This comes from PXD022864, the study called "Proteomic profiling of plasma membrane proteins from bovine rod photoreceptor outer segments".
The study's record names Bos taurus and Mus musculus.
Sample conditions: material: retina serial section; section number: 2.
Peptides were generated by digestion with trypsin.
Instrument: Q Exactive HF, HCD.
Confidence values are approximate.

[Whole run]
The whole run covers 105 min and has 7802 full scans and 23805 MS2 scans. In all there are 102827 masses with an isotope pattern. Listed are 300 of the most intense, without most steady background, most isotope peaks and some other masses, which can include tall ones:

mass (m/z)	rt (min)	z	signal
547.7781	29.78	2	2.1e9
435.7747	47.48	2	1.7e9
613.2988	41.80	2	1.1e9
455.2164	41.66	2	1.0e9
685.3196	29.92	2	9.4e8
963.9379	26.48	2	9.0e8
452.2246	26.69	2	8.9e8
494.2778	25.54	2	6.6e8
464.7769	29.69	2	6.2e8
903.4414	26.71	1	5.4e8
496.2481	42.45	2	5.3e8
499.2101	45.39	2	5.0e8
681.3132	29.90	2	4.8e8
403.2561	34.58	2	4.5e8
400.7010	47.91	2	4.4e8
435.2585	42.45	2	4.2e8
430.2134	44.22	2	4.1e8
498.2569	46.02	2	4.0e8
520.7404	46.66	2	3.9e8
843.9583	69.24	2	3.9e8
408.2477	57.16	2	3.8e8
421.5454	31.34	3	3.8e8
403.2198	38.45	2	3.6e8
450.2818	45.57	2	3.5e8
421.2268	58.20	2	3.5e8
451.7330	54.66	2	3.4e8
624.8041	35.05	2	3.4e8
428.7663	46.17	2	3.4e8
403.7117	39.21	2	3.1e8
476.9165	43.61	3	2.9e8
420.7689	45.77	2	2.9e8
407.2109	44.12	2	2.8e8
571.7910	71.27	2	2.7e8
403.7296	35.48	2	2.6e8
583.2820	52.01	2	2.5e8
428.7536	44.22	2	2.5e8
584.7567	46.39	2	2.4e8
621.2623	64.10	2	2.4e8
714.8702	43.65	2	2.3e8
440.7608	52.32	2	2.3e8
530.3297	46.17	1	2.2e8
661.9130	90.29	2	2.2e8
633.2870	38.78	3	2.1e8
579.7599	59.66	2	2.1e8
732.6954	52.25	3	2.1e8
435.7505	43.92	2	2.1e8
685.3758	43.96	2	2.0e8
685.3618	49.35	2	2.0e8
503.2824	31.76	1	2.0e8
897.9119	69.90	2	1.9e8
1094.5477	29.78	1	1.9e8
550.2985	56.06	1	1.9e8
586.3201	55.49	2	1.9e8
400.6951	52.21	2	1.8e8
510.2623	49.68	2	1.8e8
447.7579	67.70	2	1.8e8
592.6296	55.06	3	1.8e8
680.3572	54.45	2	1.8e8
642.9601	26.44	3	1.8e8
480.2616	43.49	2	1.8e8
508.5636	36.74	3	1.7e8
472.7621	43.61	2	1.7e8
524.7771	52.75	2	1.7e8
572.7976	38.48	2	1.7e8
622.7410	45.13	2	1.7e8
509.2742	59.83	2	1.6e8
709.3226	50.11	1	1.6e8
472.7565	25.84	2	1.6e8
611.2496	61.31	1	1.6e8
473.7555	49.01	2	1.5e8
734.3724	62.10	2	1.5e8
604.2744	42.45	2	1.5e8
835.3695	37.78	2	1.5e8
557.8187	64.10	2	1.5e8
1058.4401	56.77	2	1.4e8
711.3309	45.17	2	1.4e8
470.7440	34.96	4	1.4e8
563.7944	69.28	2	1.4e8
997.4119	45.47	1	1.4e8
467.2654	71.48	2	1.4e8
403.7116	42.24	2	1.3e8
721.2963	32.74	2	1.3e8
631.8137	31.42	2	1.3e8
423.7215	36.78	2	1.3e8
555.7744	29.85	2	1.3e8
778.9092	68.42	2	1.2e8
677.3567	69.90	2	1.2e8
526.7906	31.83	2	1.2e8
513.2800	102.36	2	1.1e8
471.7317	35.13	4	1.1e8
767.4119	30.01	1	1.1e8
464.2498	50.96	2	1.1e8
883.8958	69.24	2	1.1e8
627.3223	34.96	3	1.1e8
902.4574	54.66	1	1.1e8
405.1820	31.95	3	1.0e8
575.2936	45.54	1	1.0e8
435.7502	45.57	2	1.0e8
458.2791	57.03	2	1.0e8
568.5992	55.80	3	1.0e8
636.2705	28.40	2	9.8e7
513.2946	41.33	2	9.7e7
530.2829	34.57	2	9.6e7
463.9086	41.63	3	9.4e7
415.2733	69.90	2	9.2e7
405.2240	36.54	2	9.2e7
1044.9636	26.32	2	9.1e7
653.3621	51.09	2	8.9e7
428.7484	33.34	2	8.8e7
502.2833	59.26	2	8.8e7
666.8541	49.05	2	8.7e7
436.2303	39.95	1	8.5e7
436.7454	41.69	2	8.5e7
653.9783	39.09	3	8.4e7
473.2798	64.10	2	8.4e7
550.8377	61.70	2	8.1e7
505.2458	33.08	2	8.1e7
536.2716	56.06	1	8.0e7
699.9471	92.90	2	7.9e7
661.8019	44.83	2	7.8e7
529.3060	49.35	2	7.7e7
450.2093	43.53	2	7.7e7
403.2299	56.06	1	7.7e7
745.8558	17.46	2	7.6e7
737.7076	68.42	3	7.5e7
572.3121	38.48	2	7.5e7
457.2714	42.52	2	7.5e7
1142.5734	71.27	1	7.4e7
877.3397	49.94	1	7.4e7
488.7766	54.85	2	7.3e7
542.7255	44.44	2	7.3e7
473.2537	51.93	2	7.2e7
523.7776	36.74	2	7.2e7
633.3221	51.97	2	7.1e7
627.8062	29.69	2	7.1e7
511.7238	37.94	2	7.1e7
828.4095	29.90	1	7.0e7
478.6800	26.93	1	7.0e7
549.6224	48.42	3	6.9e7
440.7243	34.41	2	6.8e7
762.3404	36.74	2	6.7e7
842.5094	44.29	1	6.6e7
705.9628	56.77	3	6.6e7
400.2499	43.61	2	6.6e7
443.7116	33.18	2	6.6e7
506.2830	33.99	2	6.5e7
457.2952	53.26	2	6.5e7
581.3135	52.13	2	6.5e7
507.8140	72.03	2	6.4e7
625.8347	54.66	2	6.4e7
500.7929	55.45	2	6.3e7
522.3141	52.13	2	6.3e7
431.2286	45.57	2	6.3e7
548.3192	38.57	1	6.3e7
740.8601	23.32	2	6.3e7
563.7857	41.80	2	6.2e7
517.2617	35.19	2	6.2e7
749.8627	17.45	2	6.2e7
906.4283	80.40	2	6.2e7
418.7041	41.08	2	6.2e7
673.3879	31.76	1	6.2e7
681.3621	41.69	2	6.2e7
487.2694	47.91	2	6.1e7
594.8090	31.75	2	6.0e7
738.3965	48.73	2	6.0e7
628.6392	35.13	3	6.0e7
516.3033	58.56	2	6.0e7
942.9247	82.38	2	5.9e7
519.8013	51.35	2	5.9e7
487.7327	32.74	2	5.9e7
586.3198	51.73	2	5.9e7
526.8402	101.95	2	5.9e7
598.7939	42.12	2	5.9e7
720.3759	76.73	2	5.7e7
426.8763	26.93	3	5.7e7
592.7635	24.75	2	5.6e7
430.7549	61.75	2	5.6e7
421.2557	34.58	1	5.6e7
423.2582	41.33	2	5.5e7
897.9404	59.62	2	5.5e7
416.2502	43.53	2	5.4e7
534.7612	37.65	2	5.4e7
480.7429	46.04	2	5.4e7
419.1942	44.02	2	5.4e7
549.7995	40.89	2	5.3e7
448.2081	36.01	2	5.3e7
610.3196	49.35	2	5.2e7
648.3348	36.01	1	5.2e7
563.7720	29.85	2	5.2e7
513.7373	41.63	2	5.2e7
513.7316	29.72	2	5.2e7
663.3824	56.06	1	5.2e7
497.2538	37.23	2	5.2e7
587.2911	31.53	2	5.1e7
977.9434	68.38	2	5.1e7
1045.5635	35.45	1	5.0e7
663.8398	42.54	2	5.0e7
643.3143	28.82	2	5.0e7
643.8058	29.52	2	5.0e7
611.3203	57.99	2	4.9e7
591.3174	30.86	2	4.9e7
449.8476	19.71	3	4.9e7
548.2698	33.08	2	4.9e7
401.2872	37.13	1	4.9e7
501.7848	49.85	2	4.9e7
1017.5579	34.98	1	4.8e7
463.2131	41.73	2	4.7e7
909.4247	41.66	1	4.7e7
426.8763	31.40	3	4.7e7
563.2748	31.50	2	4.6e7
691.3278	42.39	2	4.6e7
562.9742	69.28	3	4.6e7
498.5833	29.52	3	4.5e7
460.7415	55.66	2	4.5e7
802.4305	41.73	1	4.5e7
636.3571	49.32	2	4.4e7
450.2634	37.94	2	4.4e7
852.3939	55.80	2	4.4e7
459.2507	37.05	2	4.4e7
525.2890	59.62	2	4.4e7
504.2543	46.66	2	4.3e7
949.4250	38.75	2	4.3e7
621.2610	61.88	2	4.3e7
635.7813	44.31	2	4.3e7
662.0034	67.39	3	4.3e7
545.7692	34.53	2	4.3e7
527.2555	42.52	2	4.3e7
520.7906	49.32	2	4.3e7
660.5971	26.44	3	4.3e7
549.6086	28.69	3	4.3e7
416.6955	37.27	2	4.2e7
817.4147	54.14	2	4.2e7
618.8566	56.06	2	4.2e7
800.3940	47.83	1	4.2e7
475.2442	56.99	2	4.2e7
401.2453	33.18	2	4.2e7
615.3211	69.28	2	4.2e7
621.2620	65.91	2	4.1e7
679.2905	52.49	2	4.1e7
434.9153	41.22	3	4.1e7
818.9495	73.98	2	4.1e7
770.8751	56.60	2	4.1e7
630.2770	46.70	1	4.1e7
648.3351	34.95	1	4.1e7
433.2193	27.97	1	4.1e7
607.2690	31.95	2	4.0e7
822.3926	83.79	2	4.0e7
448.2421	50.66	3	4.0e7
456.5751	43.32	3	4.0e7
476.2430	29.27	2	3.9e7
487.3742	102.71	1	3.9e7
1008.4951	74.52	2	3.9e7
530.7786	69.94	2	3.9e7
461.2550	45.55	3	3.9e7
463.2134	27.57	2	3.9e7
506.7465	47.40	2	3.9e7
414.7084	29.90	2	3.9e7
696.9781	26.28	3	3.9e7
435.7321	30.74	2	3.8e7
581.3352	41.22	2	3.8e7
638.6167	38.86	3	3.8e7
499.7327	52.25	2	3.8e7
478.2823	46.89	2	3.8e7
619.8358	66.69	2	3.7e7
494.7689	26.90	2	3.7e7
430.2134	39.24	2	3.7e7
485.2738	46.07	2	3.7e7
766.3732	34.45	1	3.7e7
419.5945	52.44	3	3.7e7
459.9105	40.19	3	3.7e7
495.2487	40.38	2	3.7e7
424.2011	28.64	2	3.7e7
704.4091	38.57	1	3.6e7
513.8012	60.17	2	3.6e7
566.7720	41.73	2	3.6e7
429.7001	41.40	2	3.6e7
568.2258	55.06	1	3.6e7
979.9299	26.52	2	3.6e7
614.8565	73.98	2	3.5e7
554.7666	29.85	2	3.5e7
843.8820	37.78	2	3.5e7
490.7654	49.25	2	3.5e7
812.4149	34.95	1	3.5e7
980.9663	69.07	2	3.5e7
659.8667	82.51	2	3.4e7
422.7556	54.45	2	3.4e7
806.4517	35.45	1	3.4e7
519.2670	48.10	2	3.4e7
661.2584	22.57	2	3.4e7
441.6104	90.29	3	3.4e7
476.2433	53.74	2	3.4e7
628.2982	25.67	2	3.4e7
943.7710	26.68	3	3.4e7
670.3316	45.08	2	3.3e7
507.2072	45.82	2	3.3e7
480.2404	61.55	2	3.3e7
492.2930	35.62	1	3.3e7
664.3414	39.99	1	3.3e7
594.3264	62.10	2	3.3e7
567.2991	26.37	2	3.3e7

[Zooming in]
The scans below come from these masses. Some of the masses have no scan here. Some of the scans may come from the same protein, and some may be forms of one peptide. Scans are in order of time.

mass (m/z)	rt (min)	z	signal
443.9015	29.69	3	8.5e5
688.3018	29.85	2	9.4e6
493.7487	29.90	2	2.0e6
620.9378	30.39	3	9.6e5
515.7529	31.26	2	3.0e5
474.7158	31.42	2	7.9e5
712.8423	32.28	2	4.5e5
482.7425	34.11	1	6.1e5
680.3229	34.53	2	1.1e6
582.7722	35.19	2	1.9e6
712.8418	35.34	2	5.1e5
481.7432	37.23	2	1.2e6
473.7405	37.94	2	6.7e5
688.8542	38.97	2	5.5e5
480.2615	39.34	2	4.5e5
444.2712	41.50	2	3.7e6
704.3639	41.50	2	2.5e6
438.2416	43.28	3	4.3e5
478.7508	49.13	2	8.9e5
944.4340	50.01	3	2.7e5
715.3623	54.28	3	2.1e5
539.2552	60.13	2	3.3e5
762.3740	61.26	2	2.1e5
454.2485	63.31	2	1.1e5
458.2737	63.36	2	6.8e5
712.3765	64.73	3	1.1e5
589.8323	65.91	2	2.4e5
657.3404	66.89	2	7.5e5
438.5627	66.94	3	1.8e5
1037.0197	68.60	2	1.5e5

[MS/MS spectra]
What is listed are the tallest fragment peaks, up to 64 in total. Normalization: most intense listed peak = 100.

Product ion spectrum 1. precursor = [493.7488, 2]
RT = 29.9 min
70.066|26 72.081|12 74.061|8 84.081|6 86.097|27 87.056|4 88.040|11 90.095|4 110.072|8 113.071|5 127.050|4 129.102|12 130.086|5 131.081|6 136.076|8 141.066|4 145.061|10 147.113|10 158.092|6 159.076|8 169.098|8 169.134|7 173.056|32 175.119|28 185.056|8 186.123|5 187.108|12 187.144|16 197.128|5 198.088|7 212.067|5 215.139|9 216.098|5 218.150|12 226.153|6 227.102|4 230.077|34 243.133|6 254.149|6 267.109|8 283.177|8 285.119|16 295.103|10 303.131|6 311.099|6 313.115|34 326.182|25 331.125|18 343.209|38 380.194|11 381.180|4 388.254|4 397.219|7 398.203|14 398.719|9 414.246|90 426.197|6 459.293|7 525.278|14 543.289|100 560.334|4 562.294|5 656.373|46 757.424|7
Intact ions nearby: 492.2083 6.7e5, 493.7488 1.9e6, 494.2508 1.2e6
Match: DGGTLEAPAR - high, 99%
Source protein: Retinitis pigmentosa 1-like 1 protein (Rp1l1, Q8CGM2)
Fragment ions: 175.12: y1; 343.21: y3; 414.25: y4; 543.29: y5; 656.37: y6; 757.42: y7; 173.06: b2; 230.08: b3; 331.13: b4; 158.09: y1-NH3; 326.18: y3-NH3; 397.22: y4-NH3; 525.28: y5-H2O; 398.72: y8-H2O^2; 212.07: b3-H2O; 313.12: b4-H2O; 426.20: b5-H2O; 88.04: a1; 145.06: a2; 303.13: a4; 131.08: int(GT-CO); 141.07: int(GT-H2O); 159.08: int(GT); 169.10: int(AP); 187.14: int(TL-CO); 197.13: int(TL-H2O); 198.09: int(GGT-H2O); 215.14: int(TL); 216.10: int(GGT); 243.13: int(LE); 70.07: imm P; 74.06: imm T; 86.10: imm L/I

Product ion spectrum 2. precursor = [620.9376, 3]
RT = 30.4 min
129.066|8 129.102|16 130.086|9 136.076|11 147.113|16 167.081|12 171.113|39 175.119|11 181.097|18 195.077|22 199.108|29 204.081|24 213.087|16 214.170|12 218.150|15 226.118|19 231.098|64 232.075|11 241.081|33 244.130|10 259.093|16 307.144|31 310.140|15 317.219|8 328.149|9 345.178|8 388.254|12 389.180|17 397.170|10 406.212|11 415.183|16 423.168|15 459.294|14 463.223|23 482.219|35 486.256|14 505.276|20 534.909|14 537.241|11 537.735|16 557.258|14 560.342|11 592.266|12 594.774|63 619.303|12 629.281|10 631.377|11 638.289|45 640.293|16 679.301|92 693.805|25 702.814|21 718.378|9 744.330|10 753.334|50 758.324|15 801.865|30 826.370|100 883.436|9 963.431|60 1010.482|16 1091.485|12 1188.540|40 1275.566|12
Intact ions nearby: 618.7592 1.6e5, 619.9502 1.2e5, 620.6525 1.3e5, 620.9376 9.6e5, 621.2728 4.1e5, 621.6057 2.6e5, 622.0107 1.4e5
Match: EEPTESPQHFSESNSR - high, 99%
Source protein: Retinitis pigmentosa 1-like 1 protein (Rp1l1, Q8CGM2)
Fragment ions: 175.12: y1; 463.22: y4; 592.27: y5; 679.30: y6; 826.37: y7; 963.43: y8; 482.22: y8^2; 1091.49: y9; 1188.54: y10; 594.77: y10^2; 1275.57: y11; 638.29: y11^2; 702.81: y12^2; 753.33: y13^2; 801.87: y14^2; 534.91: y14^3; 259.09: b2; 537.24: y9-H2O^2; 537.74: y9-NH3^2; 629.28: y11-H2O^2; 693.81: y12-H2O^2; 744.33: y13-H2O^2; 241.08: b2-H2O; 231.10: a2; 328.15: a3; 171.11: int(PT-CO); 181.10: int(PT-H2O); 199.11: int(PT); 226.12: int(PQ); 415.18: int(PTES); 640.29: int(PTESPQ)

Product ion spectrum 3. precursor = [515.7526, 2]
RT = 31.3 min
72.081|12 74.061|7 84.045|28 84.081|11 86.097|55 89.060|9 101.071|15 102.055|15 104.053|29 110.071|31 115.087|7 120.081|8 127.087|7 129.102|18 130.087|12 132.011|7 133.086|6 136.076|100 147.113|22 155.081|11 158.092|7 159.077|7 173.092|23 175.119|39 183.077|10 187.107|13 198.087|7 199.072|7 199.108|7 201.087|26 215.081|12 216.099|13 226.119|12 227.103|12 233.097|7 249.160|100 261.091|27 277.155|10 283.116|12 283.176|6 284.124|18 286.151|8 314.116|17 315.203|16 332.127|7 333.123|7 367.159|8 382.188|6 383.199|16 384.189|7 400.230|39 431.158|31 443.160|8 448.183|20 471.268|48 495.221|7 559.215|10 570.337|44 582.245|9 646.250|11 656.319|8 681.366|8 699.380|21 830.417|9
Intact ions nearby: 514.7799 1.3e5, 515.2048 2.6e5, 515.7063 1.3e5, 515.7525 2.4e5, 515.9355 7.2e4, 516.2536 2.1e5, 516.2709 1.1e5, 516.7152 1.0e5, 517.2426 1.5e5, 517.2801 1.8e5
Match: EAMEVAPQR - high, 99%
Source protein: Retinitis pigmentosa 1-like 1 protein (Rp1l1, Q8CGM2)
Fragment ions: 175.12: y1; 400.23: y3; 471.27: y4; 570.34: y5; 699.38: y6; 830.42: y7; 201.09: b2; 332.13: b3; 158.09: y1-NH3; 286.15: y2-NH3; 383.20: y3-NH3; 277.16: y5-NH3^2; 681.37: y6-H2O; 183.08: b2-H2O; 314.12: b3-H2O; 443.16: b4-H2O; 102.06: a1; 173.09: a2; 72.08: imm V; 84.05: imm E-H2O; 101.07: imm Q; 104.05: imm M

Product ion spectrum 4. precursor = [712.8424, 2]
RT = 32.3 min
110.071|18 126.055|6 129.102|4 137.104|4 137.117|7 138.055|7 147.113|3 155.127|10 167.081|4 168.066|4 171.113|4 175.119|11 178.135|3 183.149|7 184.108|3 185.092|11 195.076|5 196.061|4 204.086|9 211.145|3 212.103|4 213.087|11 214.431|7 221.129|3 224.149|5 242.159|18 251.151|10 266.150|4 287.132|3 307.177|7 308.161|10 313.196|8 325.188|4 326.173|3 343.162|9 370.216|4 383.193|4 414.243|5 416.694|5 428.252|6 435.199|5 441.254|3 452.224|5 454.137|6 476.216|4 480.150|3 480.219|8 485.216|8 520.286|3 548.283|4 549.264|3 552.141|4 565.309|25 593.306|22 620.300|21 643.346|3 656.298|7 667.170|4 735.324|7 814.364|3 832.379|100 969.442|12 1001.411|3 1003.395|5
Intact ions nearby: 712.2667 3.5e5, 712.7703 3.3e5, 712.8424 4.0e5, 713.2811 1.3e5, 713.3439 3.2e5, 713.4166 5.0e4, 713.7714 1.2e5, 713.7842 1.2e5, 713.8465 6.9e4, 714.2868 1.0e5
Match: LGGDLHPDATSGER - high, 99%
Source protein: Retinitis pigmentosa 1-like 1 protein (Rp1l1, Q8CGM2)
Fragment ions: 175.12: y1; 549.26: y5; 620.30: y6; 735.32: y7; 832.38: y8; 416.69: y8^2; 969.44: y9; 656.30: y13^2; 171.11: b2; 343.16: b4; 593.31: b6; 287.13: y2-NH3; 814.36: y8-H2O; 476.22: y9-H2O^2; 565.31: a6; 185.09: int(PD-CO); 213.09: int(PD); 251.15: int(LH); 110.07: imm H

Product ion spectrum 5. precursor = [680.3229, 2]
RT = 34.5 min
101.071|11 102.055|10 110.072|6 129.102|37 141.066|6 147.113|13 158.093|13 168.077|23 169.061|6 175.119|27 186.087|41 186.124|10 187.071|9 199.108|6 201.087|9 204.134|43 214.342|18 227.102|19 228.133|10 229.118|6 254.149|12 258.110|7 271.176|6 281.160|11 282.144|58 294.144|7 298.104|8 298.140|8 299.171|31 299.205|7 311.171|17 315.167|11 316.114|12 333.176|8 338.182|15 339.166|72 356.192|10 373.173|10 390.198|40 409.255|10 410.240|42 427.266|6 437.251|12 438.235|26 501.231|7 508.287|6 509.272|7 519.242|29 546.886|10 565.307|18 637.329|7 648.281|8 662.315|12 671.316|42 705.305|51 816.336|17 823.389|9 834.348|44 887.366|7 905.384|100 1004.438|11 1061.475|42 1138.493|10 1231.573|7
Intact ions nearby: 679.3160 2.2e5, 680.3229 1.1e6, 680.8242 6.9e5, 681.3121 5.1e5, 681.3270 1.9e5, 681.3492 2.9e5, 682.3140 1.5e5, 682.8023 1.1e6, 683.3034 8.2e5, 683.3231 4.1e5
Match: QGLGVAEGEEGEGK - high, 99%
Source protein: Retinitis pigmentosa 1-like 1 protein (Rp1l1, Q8CGM2)
Fragment ions: 147.11: y1; 204.13: y2; 333.18: y3; 390.20: y4; 519.24: y5; 648.28: y6; 705.31: y7; 834.35: y8; 905.38: y9; 1061.48: y11; 1231.57: y13; 186.09: b2; 299.17: b3; 356.19: b4; 129.10: y1-H2O; 186.12: y2-H2O; 315.17: y3-H2O; 373.17: y4-NH3; 501.23: y5-H2O; 816.34: y8-H2O; 887.37: y9-H2O; 168.08: b2-H2O; 169.06: b2-NH3; 281.16: b3-H2O; 282.14: b3-NH3; 338.18: b4-H2O; 339.17: b4-NH3; 437.25: b5-H2O; 438.24: b5-NH3; 508.29: b6-H2O; 509.27: b6-NH3; 637.33: b7-H2O; 823.39: b9-H2O; 1138.49: b12-H2O; 101.07: a1; 158.09: a2; 271.18: a3; 671.32: parent-H2O^2; 187.07: int(EG); 201.09: int(AE); 228.13: int(GLG); 258.11: int(AEG); 298.10: int(EGE-H2O); 316.11: int(EGE); 102.06: imm E

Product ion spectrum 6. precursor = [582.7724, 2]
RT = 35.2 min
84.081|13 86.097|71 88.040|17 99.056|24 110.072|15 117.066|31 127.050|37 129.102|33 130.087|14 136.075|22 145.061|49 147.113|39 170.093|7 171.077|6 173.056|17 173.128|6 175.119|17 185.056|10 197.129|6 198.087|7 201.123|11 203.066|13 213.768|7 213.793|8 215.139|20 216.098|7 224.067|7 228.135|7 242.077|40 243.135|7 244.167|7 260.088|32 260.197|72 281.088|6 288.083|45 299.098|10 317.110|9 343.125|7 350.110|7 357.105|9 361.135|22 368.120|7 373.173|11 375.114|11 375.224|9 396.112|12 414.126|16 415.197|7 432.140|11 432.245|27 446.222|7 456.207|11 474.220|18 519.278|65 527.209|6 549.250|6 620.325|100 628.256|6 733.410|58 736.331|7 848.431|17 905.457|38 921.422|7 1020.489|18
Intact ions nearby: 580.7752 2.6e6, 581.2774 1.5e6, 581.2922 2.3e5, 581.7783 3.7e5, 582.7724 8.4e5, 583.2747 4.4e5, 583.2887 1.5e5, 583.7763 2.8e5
Match: GSDGDLTSGDLK - high, 99%
Source protein: Retinitis pigmentosa 1-like 1 protein (Rp1l1, Q8CGM2)
Fragment ions: 147.11: y1; 260.20: y2; 375.22: y3; 432.25: y4; 519.28: y5; 620.33: y6; 733.41: y7; 848.43: y8; 905.46: y9; 1020.49: y10; 145.06: b2; 260.09: b3; 317.11: b4; 432.14: b5; 129.10: y1-H2O; 130.09: y1-NH3; 127.05: b2-H2O; 242.08: b3-H2O; 299.10: b4-H2O; 414.13: b5-H2O; 527.21: b6-H2O; 628.26: b7-H2O; 117.07: a2; 173.06: int(DG); 185.06: int(SD-H2O); 197.13: int(LT-H2O); 203.07: int(SD); 215.14: int(LT); 288.08: int(DGD); 361.14: int(TSGD); 373.17: int(SGDL); 375.11: int(SDGD); 84.08: imm K-NH3; 86.10: imm L/I; 88.04: imm D

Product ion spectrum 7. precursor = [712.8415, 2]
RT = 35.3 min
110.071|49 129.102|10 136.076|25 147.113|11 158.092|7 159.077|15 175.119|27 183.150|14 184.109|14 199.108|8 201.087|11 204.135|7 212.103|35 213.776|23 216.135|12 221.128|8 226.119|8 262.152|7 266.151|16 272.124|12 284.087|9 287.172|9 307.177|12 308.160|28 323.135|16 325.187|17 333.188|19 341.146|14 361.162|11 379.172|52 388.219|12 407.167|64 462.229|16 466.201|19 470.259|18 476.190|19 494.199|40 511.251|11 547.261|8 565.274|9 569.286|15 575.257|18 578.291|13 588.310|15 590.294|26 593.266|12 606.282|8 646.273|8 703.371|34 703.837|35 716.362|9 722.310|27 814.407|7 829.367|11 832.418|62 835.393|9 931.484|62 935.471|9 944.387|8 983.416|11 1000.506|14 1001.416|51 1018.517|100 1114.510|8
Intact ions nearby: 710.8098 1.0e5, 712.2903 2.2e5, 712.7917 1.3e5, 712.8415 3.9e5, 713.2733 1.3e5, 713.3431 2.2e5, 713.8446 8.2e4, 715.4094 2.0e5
Match: [Gln->pyro-Glu]-QGTHSVEIQEASR - high, 99%
Source protein: Retinitis pigmentosa 1-like 1 protein (Rp1l1, Q8CGM2)
Fragment ions: 175.12: y1; 262.15: y2; 333.19: y3; 462.23: y4; 590.29: y5; 703.37: y6; 832.42: y7; 931.48: y8; 1018.52: y9; 578.29: y10^2; 407.17: b4; 494.20: b5; 593.27: b6; 722.31: b7; 835.39: b8; 158.09: y1-NH3; 814.41: y7-H2O; 1000.51: y9-H2O; 569.29: y10-H2O^2; 476.19: b5-H2O; 575.26: b6-H2O; 379.17: a4; 466.20: a5; 565.27: a6; 703.84: parent-H2O^2; 159.08: int(GT); 201.09: int(EA); 470.26: int(VEIQ); 110.07: imm H

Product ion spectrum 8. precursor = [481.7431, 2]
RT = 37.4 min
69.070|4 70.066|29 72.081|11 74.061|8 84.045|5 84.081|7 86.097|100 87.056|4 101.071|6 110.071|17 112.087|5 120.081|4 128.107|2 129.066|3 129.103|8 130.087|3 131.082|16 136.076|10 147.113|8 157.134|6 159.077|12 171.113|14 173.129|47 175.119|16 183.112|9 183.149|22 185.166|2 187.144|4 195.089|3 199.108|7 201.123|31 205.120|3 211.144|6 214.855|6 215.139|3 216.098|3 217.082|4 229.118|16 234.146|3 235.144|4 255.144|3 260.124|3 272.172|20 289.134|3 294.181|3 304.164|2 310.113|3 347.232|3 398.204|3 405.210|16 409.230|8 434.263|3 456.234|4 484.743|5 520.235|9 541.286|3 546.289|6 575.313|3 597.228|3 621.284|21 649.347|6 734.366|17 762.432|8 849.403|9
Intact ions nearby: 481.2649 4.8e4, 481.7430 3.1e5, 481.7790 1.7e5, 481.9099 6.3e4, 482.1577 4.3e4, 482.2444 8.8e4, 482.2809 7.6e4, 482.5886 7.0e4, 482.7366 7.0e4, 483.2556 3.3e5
Match: IDITDTER - high, 99%
Source protein: Cadherin-related family member 1 (Cdhr1, Q8VHP6)
Fragment ions: 175.12: y1; 304.16: y2; 405.21: y3; 520.24: y4; 621.28: y5; 734.37: y6; 849.40: y7; 229.12: b2; 201.12: a2; 74.06: imm T; 84.05: imm E-H2O; 86.10: imm L/I; 112.09: imm R-NH3

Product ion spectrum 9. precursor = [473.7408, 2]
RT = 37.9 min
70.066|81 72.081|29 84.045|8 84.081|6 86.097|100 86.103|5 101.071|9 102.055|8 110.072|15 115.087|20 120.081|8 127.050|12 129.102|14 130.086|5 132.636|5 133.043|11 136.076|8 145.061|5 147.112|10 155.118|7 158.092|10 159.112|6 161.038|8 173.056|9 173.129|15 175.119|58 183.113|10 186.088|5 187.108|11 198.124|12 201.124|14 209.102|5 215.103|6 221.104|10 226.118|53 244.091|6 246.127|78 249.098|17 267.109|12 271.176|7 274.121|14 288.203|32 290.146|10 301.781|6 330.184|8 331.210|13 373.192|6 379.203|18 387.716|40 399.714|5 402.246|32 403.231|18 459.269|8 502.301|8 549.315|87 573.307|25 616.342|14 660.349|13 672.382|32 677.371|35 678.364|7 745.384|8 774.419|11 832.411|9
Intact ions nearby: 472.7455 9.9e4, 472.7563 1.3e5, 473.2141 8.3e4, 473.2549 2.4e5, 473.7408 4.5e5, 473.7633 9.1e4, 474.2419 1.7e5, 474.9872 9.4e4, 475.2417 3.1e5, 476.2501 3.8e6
Match: GDPQFAGVR - high, 99%
Source protein: Retinitis pigmentosa 1-like 1 protein (Rp1l1, Q8CGM2)
Fragment ions: 175.12: y1; 331.21: y3; 402.25: y4; 549.32: y5; 677.37: y6; 774.42: y7; 387.72: y7^2; 173.06: b2; 158.09: y1-NH3; 660.35: y6-NH3; 379.20: y7-NH3^2; 145.06: a2; 70.07: imm P; 72.08: imm V; 84.05: imm Q-NH3; 101.07: imm Q; 120.08: imm F

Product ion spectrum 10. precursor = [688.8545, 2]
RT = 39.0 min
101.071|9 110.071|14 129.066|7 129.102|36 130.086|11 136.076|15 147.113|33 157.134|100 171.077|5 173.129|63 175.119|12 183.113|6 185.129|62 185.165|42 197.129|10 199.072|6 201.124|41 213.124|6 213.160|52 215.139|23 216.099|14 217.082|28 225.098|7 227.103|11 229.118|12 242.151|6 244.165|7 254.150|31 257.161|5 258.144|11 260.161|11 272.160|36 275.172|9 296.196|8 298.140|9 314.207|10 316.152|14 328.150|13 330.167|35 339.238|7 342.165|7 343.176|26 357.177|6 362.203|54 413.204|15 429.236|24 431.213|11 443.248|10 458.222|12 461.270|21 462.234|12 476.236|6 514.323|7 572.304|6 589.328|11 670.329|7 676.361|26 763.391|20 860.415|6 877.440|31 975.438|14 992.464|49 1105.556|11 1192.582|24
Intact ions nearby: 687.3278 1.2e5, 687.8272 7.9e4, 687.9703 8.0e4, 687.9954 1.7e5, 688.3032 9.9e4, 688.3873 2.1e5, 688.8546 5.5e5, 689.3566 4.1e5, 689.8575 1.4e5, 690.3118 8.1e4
Match: ALSLDNSSQVSQK - high, 99%
Source protein: Retinitis pigmentosa 1-like 1 protein (Rp1l1, Q8CGM2)
Fragment ions: 147.11: y1; 275.17: y2; 362.20: y3; 461.27: y4; 589.33: y5; 676.36: y6; 763.39: y7; 877.44: y8; 992.46: y9; 1105.56: y10; 1192.58: y11; 185.13: b2; 272.16: b3; 129.10: y1-H2O; 130.09: y1-NH3; 257.16: y2-H2O; 258.14: y2-NH3; 572.30: y5-NH3; 330.17: y6-NH3^2; 860.42: y8-NH3; 975.44: y9-NH3; 254.15: b3-H2O; 157.13: a2; 244.17: a3; 173.13: int(LS-CO); 183.11: int(LS-H2O); 201.12: int(LS); 216.10: int(SQ); 229.12: int(LD); 296.20: int(LSL-H2O); 298.14: int(SLD-H2O); 314.21: int(LSL); 316.15: int(SLD); 429.24: int(LSLD); 101.07: imm Q

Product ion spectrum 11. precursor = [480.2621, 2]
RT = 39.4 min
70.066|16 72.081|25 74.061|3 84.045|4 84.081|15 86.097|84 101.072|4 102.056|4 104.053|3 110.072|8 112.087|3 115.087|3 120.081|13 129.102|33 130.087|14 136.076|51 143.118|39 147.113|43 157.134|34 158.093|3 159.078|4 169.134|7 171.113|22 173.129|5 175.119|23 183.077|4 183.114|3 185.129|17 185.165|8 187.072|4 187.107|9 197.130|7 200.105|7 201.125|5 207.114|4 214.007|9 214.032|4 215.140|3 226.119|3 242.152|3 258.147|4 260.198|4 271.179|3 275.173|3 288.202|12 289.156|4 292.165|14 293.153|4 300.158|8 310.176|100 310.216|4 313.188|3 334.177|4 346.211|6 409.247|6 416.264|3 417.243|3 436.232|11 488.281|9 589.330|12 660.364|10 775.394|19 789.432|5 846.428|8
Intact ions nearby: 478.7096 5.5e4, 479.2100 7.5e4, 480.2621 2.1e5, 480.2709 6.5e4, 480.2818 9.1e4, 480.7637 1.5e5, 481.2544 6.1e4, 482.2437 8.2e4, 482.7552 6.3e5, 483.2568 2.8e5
Match: LADATAELR - high, 99%
Source protein: Retinitis pigmentosa 1-like 1 protein (Rp1l1, Q8CGM2)
Fragment ions: 175.12: y1; 288.20: y2; 417.24: y3; 488.28: y4; 589.33: y5; 660.36: y6; 775.39: y7; 846.43: y8; 185.13: b2; 300.16: b3; 158.09: y1-NH3; 271.18: y2-NH3; 157.13: a2; 74.06: imm T; 84.05: imm E-H2O; 86.10: imm L/I; 102.06: imm E; 112.09: imm R-NH3

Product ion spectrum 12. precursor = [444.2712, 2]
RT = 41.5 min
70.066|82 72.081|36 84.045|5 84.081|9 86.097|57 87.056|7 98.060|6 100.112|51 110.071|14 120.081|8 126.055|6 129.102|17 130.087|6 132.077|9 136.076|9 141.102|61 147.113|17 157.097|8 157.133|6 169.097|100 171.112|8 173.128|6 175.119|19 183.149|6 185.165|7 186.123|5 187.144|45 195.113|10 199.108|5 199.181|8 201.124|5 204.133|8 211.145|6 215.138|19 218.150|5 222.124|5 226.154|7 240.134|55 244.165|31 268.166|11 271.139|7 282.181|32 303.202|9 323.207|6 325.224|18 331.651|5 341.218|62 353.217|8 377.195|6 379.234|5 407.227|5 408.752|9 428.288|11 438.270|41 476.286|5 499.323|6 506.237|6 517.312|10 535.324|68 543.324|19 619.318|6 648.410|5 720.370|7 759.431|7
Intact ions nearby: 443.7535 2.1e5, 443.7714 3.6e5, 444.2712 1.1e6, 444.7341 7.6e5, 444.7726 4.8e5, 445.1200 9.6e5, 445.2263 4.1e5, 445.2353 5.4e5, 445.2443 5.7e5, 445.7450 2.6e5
Match: APALPPPPK - high, 99%
Source protein: Cadherin-related family member 1 (Cdhr1, Q8VHP6)
Fragment ions: 147.11: y1; 244.17: y2; 341.22: y3; 438.27: y4; 535.32: y5; 268.17: y5^2; 648.41: y6; 408.75: y8^2; 169.10: b2; 240.13: b3; 353.22: b4; 129.10: y1-H2O; 130.09: y1-NH3; 226.15: y2-H2O; 323.21: y3-H2O; 222.12: b3-H2O; 141.10: a2; 325.22: a4; 183.15: int(LP-CO); 195.11: int(PP); 211.15: int(LP); 282.18: int(PAL); 379.23: int(PALP); 476.29: int(PALPP); 70.07: imm P; 84.08: imm K-NH3; 86.10: imm L/I

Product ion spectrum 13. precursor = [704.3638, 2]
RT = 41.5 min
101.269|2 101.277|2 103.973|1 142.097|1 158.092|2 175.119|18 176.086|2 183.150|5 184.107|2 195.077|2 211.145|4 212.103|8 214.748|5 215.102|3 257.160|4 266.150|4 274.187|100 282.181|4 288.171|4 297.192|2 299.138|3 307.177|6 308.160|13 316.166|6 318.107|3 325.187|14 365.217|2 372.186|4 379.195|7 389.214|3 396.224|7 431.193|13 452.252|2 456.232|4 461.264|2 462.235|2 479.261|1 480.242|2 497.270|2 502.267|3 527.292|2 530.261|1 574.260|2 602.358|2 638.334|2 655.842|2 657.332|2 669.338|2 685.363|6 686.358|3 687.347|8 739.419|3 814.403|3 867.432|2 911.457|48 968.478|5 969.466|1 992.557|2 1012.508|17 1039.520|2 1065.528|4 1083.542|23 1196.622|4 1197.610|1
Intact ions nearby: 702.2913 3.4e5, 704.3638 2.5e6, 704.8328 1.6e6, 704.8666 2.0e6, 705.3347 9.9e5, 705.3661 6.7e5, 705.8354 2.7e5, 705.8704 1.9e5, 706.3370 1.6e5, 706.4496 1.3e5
Match: NPLATPEGTGPTPR - high, 99%
Source protein: Retinitis pigmentosa 1-like 1 protein (Rp1l1, Q8CGM2)
Fragment ions: 175.12: y1; 527.29: y5; 685.36: y7; 814.40: y8; 911.46: y9; 456.23: y9^2; 1012.51: y10; 1083.54: y11; 1196.62: y12; 212.10: b2; 325.19: b3; 396.22: b4; 497.27: b5; 158.09: y1-NH3; 1065.53: y11-H2O; 638.33: y13-H2O^2; 195.08: b2-NH3; 307.18: b3-H2O; 308.16: b3-NH3; 379.20: b4-NH3; 479.26: b5-H2O; 480.24: b5-NH3; 184.11: a2; 297.19: a3; 183.15: int(PL-CO); 211.15: int(PL); 282.18: int(PLA)

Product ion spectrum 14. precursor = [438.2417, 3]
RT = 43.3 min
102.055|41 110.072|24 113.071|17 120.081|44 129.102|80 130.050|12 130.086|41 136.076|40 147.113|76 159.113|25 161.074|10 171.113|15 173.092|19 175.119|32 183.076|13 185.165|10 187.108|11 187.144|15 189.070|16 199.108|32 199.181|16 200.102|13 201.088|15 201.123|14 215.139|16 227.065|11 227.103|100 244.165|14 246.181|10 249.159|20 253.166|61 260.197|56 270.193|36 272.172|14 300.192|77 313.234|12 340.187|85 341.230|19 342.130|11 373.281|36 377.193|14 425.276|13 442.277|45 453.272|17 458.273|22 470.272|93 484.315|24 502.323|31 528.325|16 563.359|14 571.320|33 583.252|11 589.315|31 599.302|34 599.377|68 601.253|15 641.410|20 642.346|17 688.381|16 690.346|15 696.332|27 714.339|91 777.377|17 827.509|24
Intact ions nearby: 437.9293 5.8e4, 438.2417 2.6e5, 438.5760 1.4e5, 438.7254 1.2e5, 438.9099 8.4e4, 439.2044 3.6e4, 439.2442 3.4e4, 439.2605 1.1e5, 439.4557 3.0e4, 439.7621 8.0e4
Match: LRAEEDPEILK - high, 99%
Source protein: Retinitis pigmentosa 1-like 1 protein (Rp1l1, Q8CGM2)
Fragment ions: 147.11: y1; 260.20: y2; 373.28: y3; 187.14: y3^2; 502.32: y4; 599.38: y5; 300.19: y5^2; 270.19: b2; 341.23: b3; 470.27: b4; 714.34: b6; 129.10: y1-H2O; 130.09: y1-NH3; 484.32: y4-H2O; 253.17: b2-NH3; 696.33: b6-H2O; 313.23: a3; 442.28: a4; 340.19: int(PEI); 342.13: int(EDP); 453.27: int(PEIL); 102.06: imm E

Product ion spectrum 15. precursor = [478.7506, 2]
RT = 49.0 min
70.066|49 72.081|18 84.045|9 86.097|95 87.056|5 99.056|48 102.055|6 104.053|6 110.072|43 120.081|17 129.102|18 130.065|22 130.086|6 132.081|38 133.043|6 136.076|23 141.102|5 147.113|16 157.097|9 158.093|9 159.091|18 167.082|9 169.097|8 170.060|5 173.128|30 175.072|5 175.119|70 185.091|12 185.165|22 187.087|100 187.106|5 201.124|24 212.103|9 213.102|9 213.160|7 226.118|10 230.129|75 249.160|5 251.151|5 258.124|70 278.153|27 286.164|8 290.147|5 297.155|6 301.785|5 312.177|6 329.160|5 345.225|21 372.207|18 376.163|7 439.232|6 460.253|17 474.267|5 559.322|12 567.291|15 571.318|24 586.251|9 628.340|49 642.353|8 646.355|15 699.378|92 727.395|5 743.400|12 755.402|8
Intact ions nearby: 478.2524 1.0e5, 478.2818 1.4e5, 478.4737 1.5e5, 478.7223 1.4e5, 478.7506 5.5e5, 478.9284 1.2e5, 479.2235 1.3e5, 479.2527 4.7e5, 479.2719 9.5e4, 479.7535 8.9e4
Match: AWAGPALDR - high, 99%
Source protein: Retinitis pigmentosa 1-like 1 protein (Rp1l1, Q8CGM2)
Fragment ions: 175.12: y1; 290.15: y2; 474.27: y4; 571.32: y5; 286.16: y5^2; 628.34: y6; 699.38: y7; 258.12: b2; 329.16: b3; 158.09: y1-NH3; 230.13: a2; 141.10: int(PA-CO); 169.10: int(PA); 226.12: int(AGP); 297.16: int(AGPA); 70.07: imm P; 86.10: imm L/I; 159.09: imm W

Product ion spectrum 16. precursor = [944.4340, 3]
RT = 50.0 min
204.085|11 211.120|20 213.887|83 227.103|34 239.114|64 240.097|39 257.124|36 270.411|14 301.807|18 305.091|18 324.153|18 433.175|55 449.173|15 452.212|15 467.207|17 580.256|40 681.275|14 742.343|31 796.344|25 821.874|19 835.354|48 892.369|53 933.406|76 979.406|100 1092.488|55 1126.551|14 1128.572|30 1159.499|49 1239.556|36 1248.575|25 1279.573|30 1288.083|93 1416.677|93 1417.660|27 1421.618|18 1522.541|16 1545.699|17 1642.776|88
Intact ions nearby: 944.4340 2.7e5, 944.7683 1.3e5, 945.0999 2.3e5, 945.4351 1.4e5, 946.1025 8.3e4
Match: QQPPEGATNEHPEPAGVLSGPGSVC[Carbamidomethyl]C[Carbamidomethyl]R - fairly high, 90%
Source protein: Retinitis pigmentosa 1-like 1 protein (Rp1l1, Q8CGM2)
Fragment ions: 681.28: y5; 835.35: y7; 892.37: y8; 979.41: y9; 1092.49: y10; 1248.58: y12; 1416.68: y14; 1545.70: y15; 1642.78: y16; 821.87: y16^2; 1239.56: y24^2; 1288.08: y25^2; 257.12: b2; 1279.57: y25-NH3^2; 239.11: b2-H2O; 240.10: b2-NH3; 227.10: int(PE); 324.15: int(PPE); 452.21: int(QPPE)

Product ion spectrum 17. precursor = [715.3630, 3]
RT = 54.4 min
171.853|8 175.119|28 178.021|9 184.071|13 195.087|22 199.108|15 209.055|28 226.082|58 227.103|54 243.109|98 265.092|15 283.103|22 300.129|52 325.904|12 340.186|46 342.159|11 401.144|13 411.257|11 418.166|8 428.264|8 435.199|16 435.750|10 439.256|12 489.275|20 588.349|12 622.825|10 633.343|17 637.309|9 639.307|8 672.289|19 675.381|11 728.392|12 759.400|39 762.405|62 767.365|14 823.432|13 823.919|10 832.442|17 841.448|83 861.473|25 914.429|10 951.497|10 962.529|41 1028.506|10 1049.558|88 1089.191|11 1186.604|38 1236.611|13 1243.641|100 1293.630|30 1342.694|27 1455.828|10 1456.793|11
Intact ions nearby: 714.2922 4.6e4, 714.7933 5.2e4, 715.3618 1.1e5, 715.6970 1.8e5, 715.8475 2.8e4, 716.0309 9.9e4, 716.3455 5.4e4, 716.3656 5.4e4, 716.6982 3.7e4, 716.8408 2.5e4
Match: NQGYPELVGHSTVSSVSQVR - high, 99%
Source protein: Retinitis pigmentosa 1-like 1 protein (Rp1l1, Q8CGM2)
Fragment ions: 175.12: y1; 489.28: y4; 588.35: y5; 675.38: y6; 762.41: y7; 861.47: y8; 962.53: y9; 1049.56: y10; 1186.60: y11; 1243.64: y12; 1342.69: y13; 728.39: y14^2; 841.45: y16^2; 951.50: y18^2; 243.11: b2; 300.13: b3; 832.44: y16-H2O^2; 226.08: b2-NH3; 283.10: b3-NH3; 195.09: int(GH); 199.11: int(PE-CO); 227.10: int(PE); 340.19: int(PEL); 439.26: int(PELV)

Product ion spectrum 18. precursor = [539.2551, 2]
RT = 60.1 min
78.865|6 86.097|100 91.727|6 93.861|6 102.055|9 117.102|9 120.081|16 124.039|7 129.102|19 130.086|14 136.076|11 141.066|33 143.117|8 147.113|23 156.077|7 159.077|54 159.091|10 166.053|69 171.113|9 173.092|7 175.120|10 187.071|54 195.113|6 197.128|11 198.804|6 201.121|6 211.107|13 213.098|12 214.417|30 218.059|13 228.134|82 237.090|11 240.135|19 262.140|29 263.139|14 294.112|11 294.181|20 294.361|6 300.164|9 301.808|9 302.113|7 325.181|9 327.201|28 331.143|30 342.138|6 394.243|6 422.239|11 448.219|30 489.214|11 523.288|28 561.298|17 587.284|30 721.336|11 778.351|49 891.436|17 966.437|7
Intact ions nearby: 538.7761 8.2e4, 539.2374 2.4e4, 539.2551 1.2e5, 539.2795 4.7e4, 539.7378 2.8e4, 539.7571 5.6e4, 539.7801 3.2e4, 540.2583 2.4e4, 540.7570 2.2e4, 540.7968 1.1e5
Match: GELGC[Carbamidomethyl]LWDK - high, 99%
Source protein: Retinitis pigmentosa 1-like 1 protein (Rp1l1, Q8CGM2)
Fragment ions: 147.11: y1; 262.14: y2; 448.22: y3; 561.30: y4; 721.34: y5; 778.35: y6; 891.44: y7; 187.07: b2; 129.10: y1-H2O; 130.09: y1-NH3; 159.08: a2; 331.14: int(LGC[Carbamidomethyl]); 86.10: imm L/I; 102.06: imm E; 159.09: imm W

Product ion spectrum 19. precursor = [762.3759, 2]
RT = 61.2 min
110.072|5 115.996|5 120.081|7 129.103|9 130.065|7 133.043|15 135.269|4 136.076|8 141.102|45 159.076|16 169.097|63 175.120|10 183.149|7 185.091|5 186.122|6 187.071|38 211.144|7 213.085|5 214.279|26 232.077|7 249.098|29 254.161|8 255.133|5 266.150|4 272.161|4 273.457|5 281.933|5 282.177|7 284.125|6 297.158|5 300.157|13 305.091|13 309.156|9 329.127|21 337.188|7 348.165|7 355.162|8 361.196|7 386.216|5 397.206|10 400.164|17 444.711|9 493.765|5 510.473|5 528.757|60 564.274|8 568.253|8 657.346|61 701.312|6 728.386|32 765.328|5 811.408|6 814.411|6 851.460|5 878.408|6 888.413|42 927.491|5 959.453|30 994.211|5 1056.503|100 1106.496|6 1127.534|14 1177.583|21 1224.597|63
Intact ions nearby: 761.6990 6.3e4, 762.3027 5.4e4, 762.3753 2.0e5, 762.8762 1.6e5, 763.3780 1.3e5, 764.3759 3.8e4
Match: DALPAPAC[Carbamidomethyl]APAQWR - high, 99%
Source protein: Retinitis pigmentosa 1-like 1 protein (Rp1l1, Q8CGM2)
Fragment ions: 175.12: y1; 361.20: y2; 657.35: y5; 728.39: y6; 888.41: y7; 444.71: y7^2; 959.45: y8; 1056.50: y9; 528.76: y9^2; 1127.53: y10; 564.27: y10^2; 1224.60: y11; 187.07: b2; 300.16: b3; 397.21: b4; 159.08: a2; 272.16: a3; 141.10: int(PA-CO); 169.10: int(PA); 183.15: int(LP-CO); 211.14: int(LP); 232.08: int(AC[Carbamidomethyl]); 266.15: int(PAP); 297.16: int(PAQ); 329.13: int(PAC[Carbamidomethyl]); 337.19: int(PAPA); 400.16: int(APAC[Carbamidomethyl]); 568.25: int(PAPAC[Carbamidomethyl]A); 133.04: imm C(cam)

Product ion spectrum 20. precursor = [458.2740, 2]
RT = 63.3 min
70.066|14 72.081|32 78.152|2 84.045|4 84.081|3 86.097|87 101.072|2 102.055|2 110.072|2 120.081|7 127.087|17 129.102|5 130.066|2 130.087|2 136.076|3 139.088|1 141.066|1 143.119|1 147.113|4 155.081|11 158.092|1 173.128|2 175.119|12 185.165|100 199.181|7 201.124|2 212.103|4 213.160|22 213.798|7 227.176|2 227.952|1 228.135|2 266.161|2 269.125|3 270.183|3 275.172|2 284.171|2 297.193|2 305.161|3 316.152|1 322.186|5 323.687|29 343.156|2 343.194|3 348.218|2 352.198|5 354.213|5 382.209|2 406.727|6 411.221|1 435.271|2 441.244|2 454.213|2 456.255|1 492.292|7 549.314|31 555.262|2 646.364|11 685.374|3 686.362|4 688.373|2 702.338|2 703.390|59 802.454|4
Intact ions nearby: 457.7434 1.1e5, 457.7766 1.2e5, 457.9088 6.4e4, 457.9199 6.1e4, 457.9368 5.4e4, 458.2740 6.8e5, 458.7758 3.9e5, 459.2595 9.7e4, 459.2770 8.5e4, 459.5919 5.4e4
Match: LVGPGGIFR - high, 99%
Source protein: Cadherin-related family member 1 (Cdhr1, Q8VHP6)
Fragment ions: 175.12: y1; 322.19: y2; 435.27: y3; 492.29: y4; 549.31: y5; 646.36: y6; 323.69: y6^2; 703.39: y7; 352.20: y7^2; 802.45: y8; 213.16: b2; 270.18: b3; 158.09: y1-NH3; 305.16: y2-NH3; 686.36: y7-NH3; 185.17: a2; 127.09: int(GP-CO); 155.08: int(GP); 212.10: int(GPG); 228.14: int(GGI); 269.13: int(GPGG); 70.07: imm P; 72.08: imm V; 86.10: imm L/I; 120.08: imm F

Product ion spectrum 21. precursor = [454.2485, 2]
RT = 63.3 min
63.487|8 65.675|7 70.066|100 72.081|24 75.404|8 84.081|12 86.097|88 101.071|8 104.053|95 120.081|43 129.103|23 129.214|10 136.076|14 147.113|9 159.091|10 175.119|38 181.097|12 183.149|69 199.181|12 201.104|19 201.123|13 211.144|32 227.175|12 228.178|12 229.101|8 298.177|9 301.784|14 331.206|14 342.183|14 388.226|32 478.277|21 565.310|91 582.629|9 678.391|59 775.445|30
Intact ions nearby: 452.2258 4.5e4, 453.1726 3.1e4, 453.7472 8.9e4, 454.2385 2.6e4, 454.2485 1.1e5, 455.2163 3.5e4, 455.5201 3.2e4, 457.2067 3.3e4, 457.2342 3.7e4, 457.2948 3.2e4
Match: MPLSFGVR with an M+1 precursor - high, 99%
Source protein: Retinitis pigmentosa 1-like 1 protein (Rp1l1, Q8CGM2)
Fragment ions: 175.12: y1; 331.21: y3; 478.28: y4; 565.31: y5; 678.39: y6; 775.45: y7; 388.23: y7^2; 229.10: b2; 342.18: b3; 201.10: a2; 183.15: int(PL-CO); 201.12: int(LS); 211.14: int(PL); 298.18: int(PLS); 70.07: imm P; 72.08: imm V; 86.10: imm L/I; 104.05: imm M; 120.08: imm F

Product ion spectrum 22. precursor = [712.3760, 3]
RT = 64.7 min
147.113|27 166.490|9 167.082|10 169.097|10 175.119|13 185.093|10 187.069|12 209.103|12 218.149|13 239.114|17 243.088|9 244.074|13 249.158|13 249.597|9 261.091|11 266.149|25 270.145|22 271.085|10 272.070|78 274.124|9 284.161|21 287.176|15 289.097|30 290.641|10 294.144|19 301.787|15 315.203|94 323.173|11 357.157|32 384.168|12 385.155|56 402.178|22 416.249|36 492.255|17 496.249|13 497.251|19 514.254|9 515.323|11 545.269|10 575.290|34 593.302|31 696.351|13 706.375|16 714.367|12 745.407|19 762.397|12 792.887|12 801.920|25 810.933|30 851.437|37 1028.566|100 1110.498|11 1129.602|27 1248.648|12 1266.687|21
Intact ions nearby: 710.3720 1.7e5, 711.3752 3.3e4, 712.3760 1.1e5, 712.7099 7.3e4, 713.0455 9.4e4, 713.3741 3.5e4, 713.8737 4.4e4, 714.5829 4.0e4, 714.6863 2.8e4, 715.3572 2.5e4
Match: QC[Carbamidomethyl]LLPSVAHTPSVTEVTPAK - high, 99%
Source protein: Retinitis pigmentosa 1-like 1 protein (Rp1l1, Q8CGM2)
Fragment ions: 147.11: y1; 218.15: y2; 315.20: y3; 416.25: y4; 515.32: y5; 745.41: y7; 1028.57: y10; 1129.60: y11; 1266.69: y12; 762.40: y15^2; 810.93: y16^2; 289.10: b2; 402.18: b3; 249.16: y5-H2O^2; 1248.65: y12-H2O; 801.92: y16-H2O^2; 271.09: b2-H2O; 272.07: b2-NH3; 384.17: b3-H2O; 385.16: b3-NH3; 497.25: b4-H2O; 851.44: b8-H2O; 545.27: b10-H2O^2; 706.38: parent-H2O^3; 167.08: int(PS-H2O); 169.10: int(PA); 185.09: int(PS); 209.10: int(AH); 239.11: int(HT); 266.15: int(PSV-H2O); 270.15: int(TPA); 274.12: int(C[Carbamidomethyl]L); 284.16: int(PSV); 492.26: int(PSVAH); 514.25: int(PSVTE); 593.30: int(PSVAHT)

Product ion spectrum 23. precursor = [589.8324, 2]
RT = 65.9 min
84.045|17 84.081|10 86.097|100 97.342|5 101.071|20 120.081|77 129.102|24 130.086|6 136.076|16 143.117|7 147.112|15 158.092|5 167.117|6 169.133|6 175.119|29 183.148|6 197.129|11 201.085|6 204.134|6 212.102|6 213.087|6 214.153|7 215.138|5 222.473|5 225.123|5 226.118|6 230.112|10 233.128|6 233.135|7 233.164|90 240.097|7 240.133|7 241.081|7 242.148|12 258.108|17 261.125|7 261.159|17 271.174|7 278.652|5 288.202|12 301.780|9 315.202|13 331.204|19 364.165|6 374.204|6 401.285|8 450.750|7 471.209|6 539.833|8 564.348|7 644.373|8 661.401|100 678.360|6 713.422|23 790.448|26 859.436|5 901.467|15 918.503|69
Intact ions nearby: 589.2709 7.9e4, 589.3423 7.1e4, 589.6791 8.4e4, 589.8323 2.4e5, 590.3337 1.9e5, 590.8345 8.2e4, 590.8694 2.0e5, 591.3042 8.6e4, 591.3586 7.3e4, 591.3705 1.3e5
Match: FIQEPYIIR - high, 99%
Source protein: Cadherin-related family member 1 (Cdhr1, Q8VHP6)
Fragment ions: 175.12: y1; 288.20: y2; 401.29: y3; 564.35: y4; 661.40: y5; 331.20: y5^2; 790.45: y6; 918.50: y7; 261.16: b2; 158.09: y1-NH3; 271.17: y2-NH3; 644.37: y5-NH3; 901.47: y7-NH3; 450.75: y7-H2O^2; 233.16: a2; 214.15: int(IQ-CO); 230.11: int(QE-CO); 233.13: int(PY-CO); 240.10: int(QE-H2O); 242.15: int(IQ); 258.11: int(QE); 261.13: int(PY); 374.20: int(PYI); 84.05: imm E-H2O; 86.10: imm L/I; 101.07: imm Q; 120.08: imm F; 136.08: imm Y

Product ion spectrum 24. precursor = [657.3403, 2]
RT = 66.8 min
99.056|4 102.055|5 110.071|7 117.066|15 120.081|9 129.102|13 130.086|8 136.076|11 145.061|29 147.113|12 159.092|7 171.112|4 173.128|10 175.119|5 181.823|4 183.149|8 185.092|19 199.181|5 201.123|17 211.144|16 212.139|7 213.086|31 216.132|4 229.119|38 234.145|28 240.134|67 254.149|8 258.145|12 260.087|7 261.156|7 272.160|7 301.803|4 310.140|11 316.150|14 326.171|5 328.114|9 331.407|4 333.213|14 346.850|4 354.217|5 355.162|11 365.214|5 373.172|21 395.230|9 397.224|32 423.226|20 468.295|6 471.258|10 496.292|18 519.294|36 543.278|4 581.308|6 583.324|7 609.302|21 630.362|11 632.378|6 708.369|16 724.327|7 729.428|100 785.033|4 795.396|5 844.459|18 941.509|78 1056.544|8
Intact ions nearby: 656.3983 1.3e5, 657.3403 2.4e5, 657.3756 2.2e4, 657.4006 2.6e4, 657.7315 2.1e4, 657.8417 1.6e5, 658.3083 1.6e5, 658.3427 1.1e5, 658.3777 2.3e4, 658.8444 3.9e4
Match: GSLDPDPIWVSK - high, 99%
Source protein: Retinitis pigmentosa 1-like 1 protein (Rp1l1, Q8CGM2)
Fragment ions: 147.11: y1; 234.15: y2; 333.21: y3; 519.29: y4; 632.38: y5; 729.43: y6; 844.46: y7; 941.51: y8; 471.26: y8^2; 1056.54: y9; 145.06: b2; 258.15: b3; 373.17: b4; 795.40: b8; 129.10: y1-H2O; 130.09: y1-NH3; 216.13: y2-H2O; 240.13: b3-H2O; 355.16: b4-H2O; 117.07: a2; 173.13: int(SL-CO); 183.15: int(PI-CO); 185.09: int(DP-CO); 201.12: int(SL); 211.14: int(PI); 213.09: int(DP); 229.12: int(LD); 310.14: int(PDP); 316.15: int(SLD); 326.17: int(LDP); 328.11: int(DPD); 397.22: int(PIW); 423.23: int(PDPI); 496.29: int(PIWV); 583.32: int(PIWVS); 609.30: int(PDPIW); 708.37: int(PDPIWV); 159.09: imm W

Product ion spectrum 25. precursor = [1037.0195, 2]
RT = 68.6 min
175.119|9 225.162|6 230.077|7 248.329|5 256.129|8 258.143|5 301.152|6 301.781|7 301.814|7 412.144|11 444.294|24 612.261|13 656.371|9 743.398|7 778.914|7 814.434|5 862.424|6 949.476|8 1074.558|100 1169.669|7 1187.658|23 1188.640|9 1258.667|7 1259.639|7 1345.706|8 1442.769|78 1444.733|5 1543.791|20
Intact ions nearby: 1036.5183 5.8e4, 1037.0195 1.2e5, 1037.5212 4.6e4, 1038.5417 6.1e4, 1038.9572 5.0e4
Match: EADGGVTPSALPYASPDAVVR with an M+1 precursor - high, 99%
Source protein: Retinitis pigmentosa 1-like 1 protein (Rp1l1, Q8CGM2)
Fragment ions: 175.12: y1; 444.29: y4; 656.37: y6; 743.40: y7; 814.43: y8; 1074.56: y10; 1187.66: y11; 1258.67: y12; 1345.71: y13; 1442.77: y14; 1543.79: y15; 412.14: b5-H2O; 612.26: b7-H2O; 230.08: int(DGG); 256.13: int(PSA); 258.14: int(GVT)

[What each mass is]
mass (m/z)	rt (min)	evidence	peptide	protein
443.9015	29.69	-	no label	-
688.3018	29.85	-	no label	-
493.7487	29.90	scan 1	DGGTLEAPAR	Rp1l1
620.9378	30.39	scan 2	EEPTESPQHFSESNSR	Rp1l1
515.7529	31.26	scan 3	EAMEVAPQR	Rp1l1
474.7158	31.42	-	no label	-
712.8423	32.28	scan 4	LGGDLHPDATSGER	Rp1l1
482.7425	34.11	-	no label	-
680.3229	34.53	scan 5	QGLGVAEGEEGEGK	Rp1l1
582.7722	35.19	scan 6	GSDGDLTSGDLK	Rp1l1
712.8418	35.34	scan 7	[Gln->pyro-Glu]-QGTHSVEIQEASR	Rp1l1
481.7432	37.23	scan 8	IDITDTER	Cdhr1
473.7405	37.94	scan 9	GDPQFAGVR	Rp1l1
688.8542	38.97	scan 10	ALSLDNSSQVSQK	Rp1l1
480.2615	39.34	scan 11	LADATAELR	Rp1l1
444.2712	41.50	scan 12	APALPPPPK	Cdhr1
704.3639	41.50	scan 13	NPLATPEGTGPTPR	Rp1l1
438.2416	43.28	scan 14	LRAEEDPEILK	Rp1l1
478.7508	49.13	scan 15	AWAGPALDR	Rp1l1
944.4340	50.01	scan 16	QQPPEGATNEHPEPAGVLSGPGSVC[Carbamidomethyl]C[Carbamidomethyl]R	Rp1l1
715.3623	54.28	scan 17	NQGYPELVGHSTVSSVSQVR	Rp1l1
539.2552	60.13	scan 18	GELGC[Carbamidomethyl]LWDK	Rp1l1
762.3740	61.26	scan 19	DALPAPAC[Carbamidomethyl]APAQWR	Rp1l1
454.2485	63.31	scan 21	MPLSFGVR with an M+1 precursor	Rp1l1
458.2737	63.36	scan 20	LVGPGGIFR	Cdhr1
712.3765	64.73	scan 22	QC[Carbamidomethyl]LLPSVAHTPSVTEVTPAK	Rp1l1
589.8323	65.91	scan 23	FIQEPYIIR	Cdhr1
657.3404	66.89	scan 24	GSLDPDPIWVSK	Rp1l1
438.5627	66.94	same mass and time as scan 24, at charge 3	GSLDPDPIWVSK	Rp1l1
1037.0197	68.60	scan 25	EADGGVTPSALPYASPDAVVR with an M+1 precursor	Rp1l1

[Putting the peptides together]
- Scans 1, 2, 3, 4, 5, 6, 7, 9, 10, 11, 13, 14, 15, 16, 17, 18, 19, 21, 22, 24 and 25: 21 peptides of Retinitis pigmentosa 1-like 1 protein (Rp1l1, Q8CGM2). These scans cover residues 23-42, 50-58, 80-87, 302-310, 429-442, 638-651, 789-797, 911-931, 979-1019, 1205-1224, 1332-1347, 1388-1399, 1412-1420, 1578-1586, 1606-1619, 1622-1632, 1681-1703 and 1765-1789 of its 1859 residues.
- Scans 8, 12, 20 and 23: 4 peptides of Cadherin-related family member 1 (Cdhr1, Q8VHP6). These scans cover residues 135-143, 400-408, 675-682 and 792-800 of its 859 residues.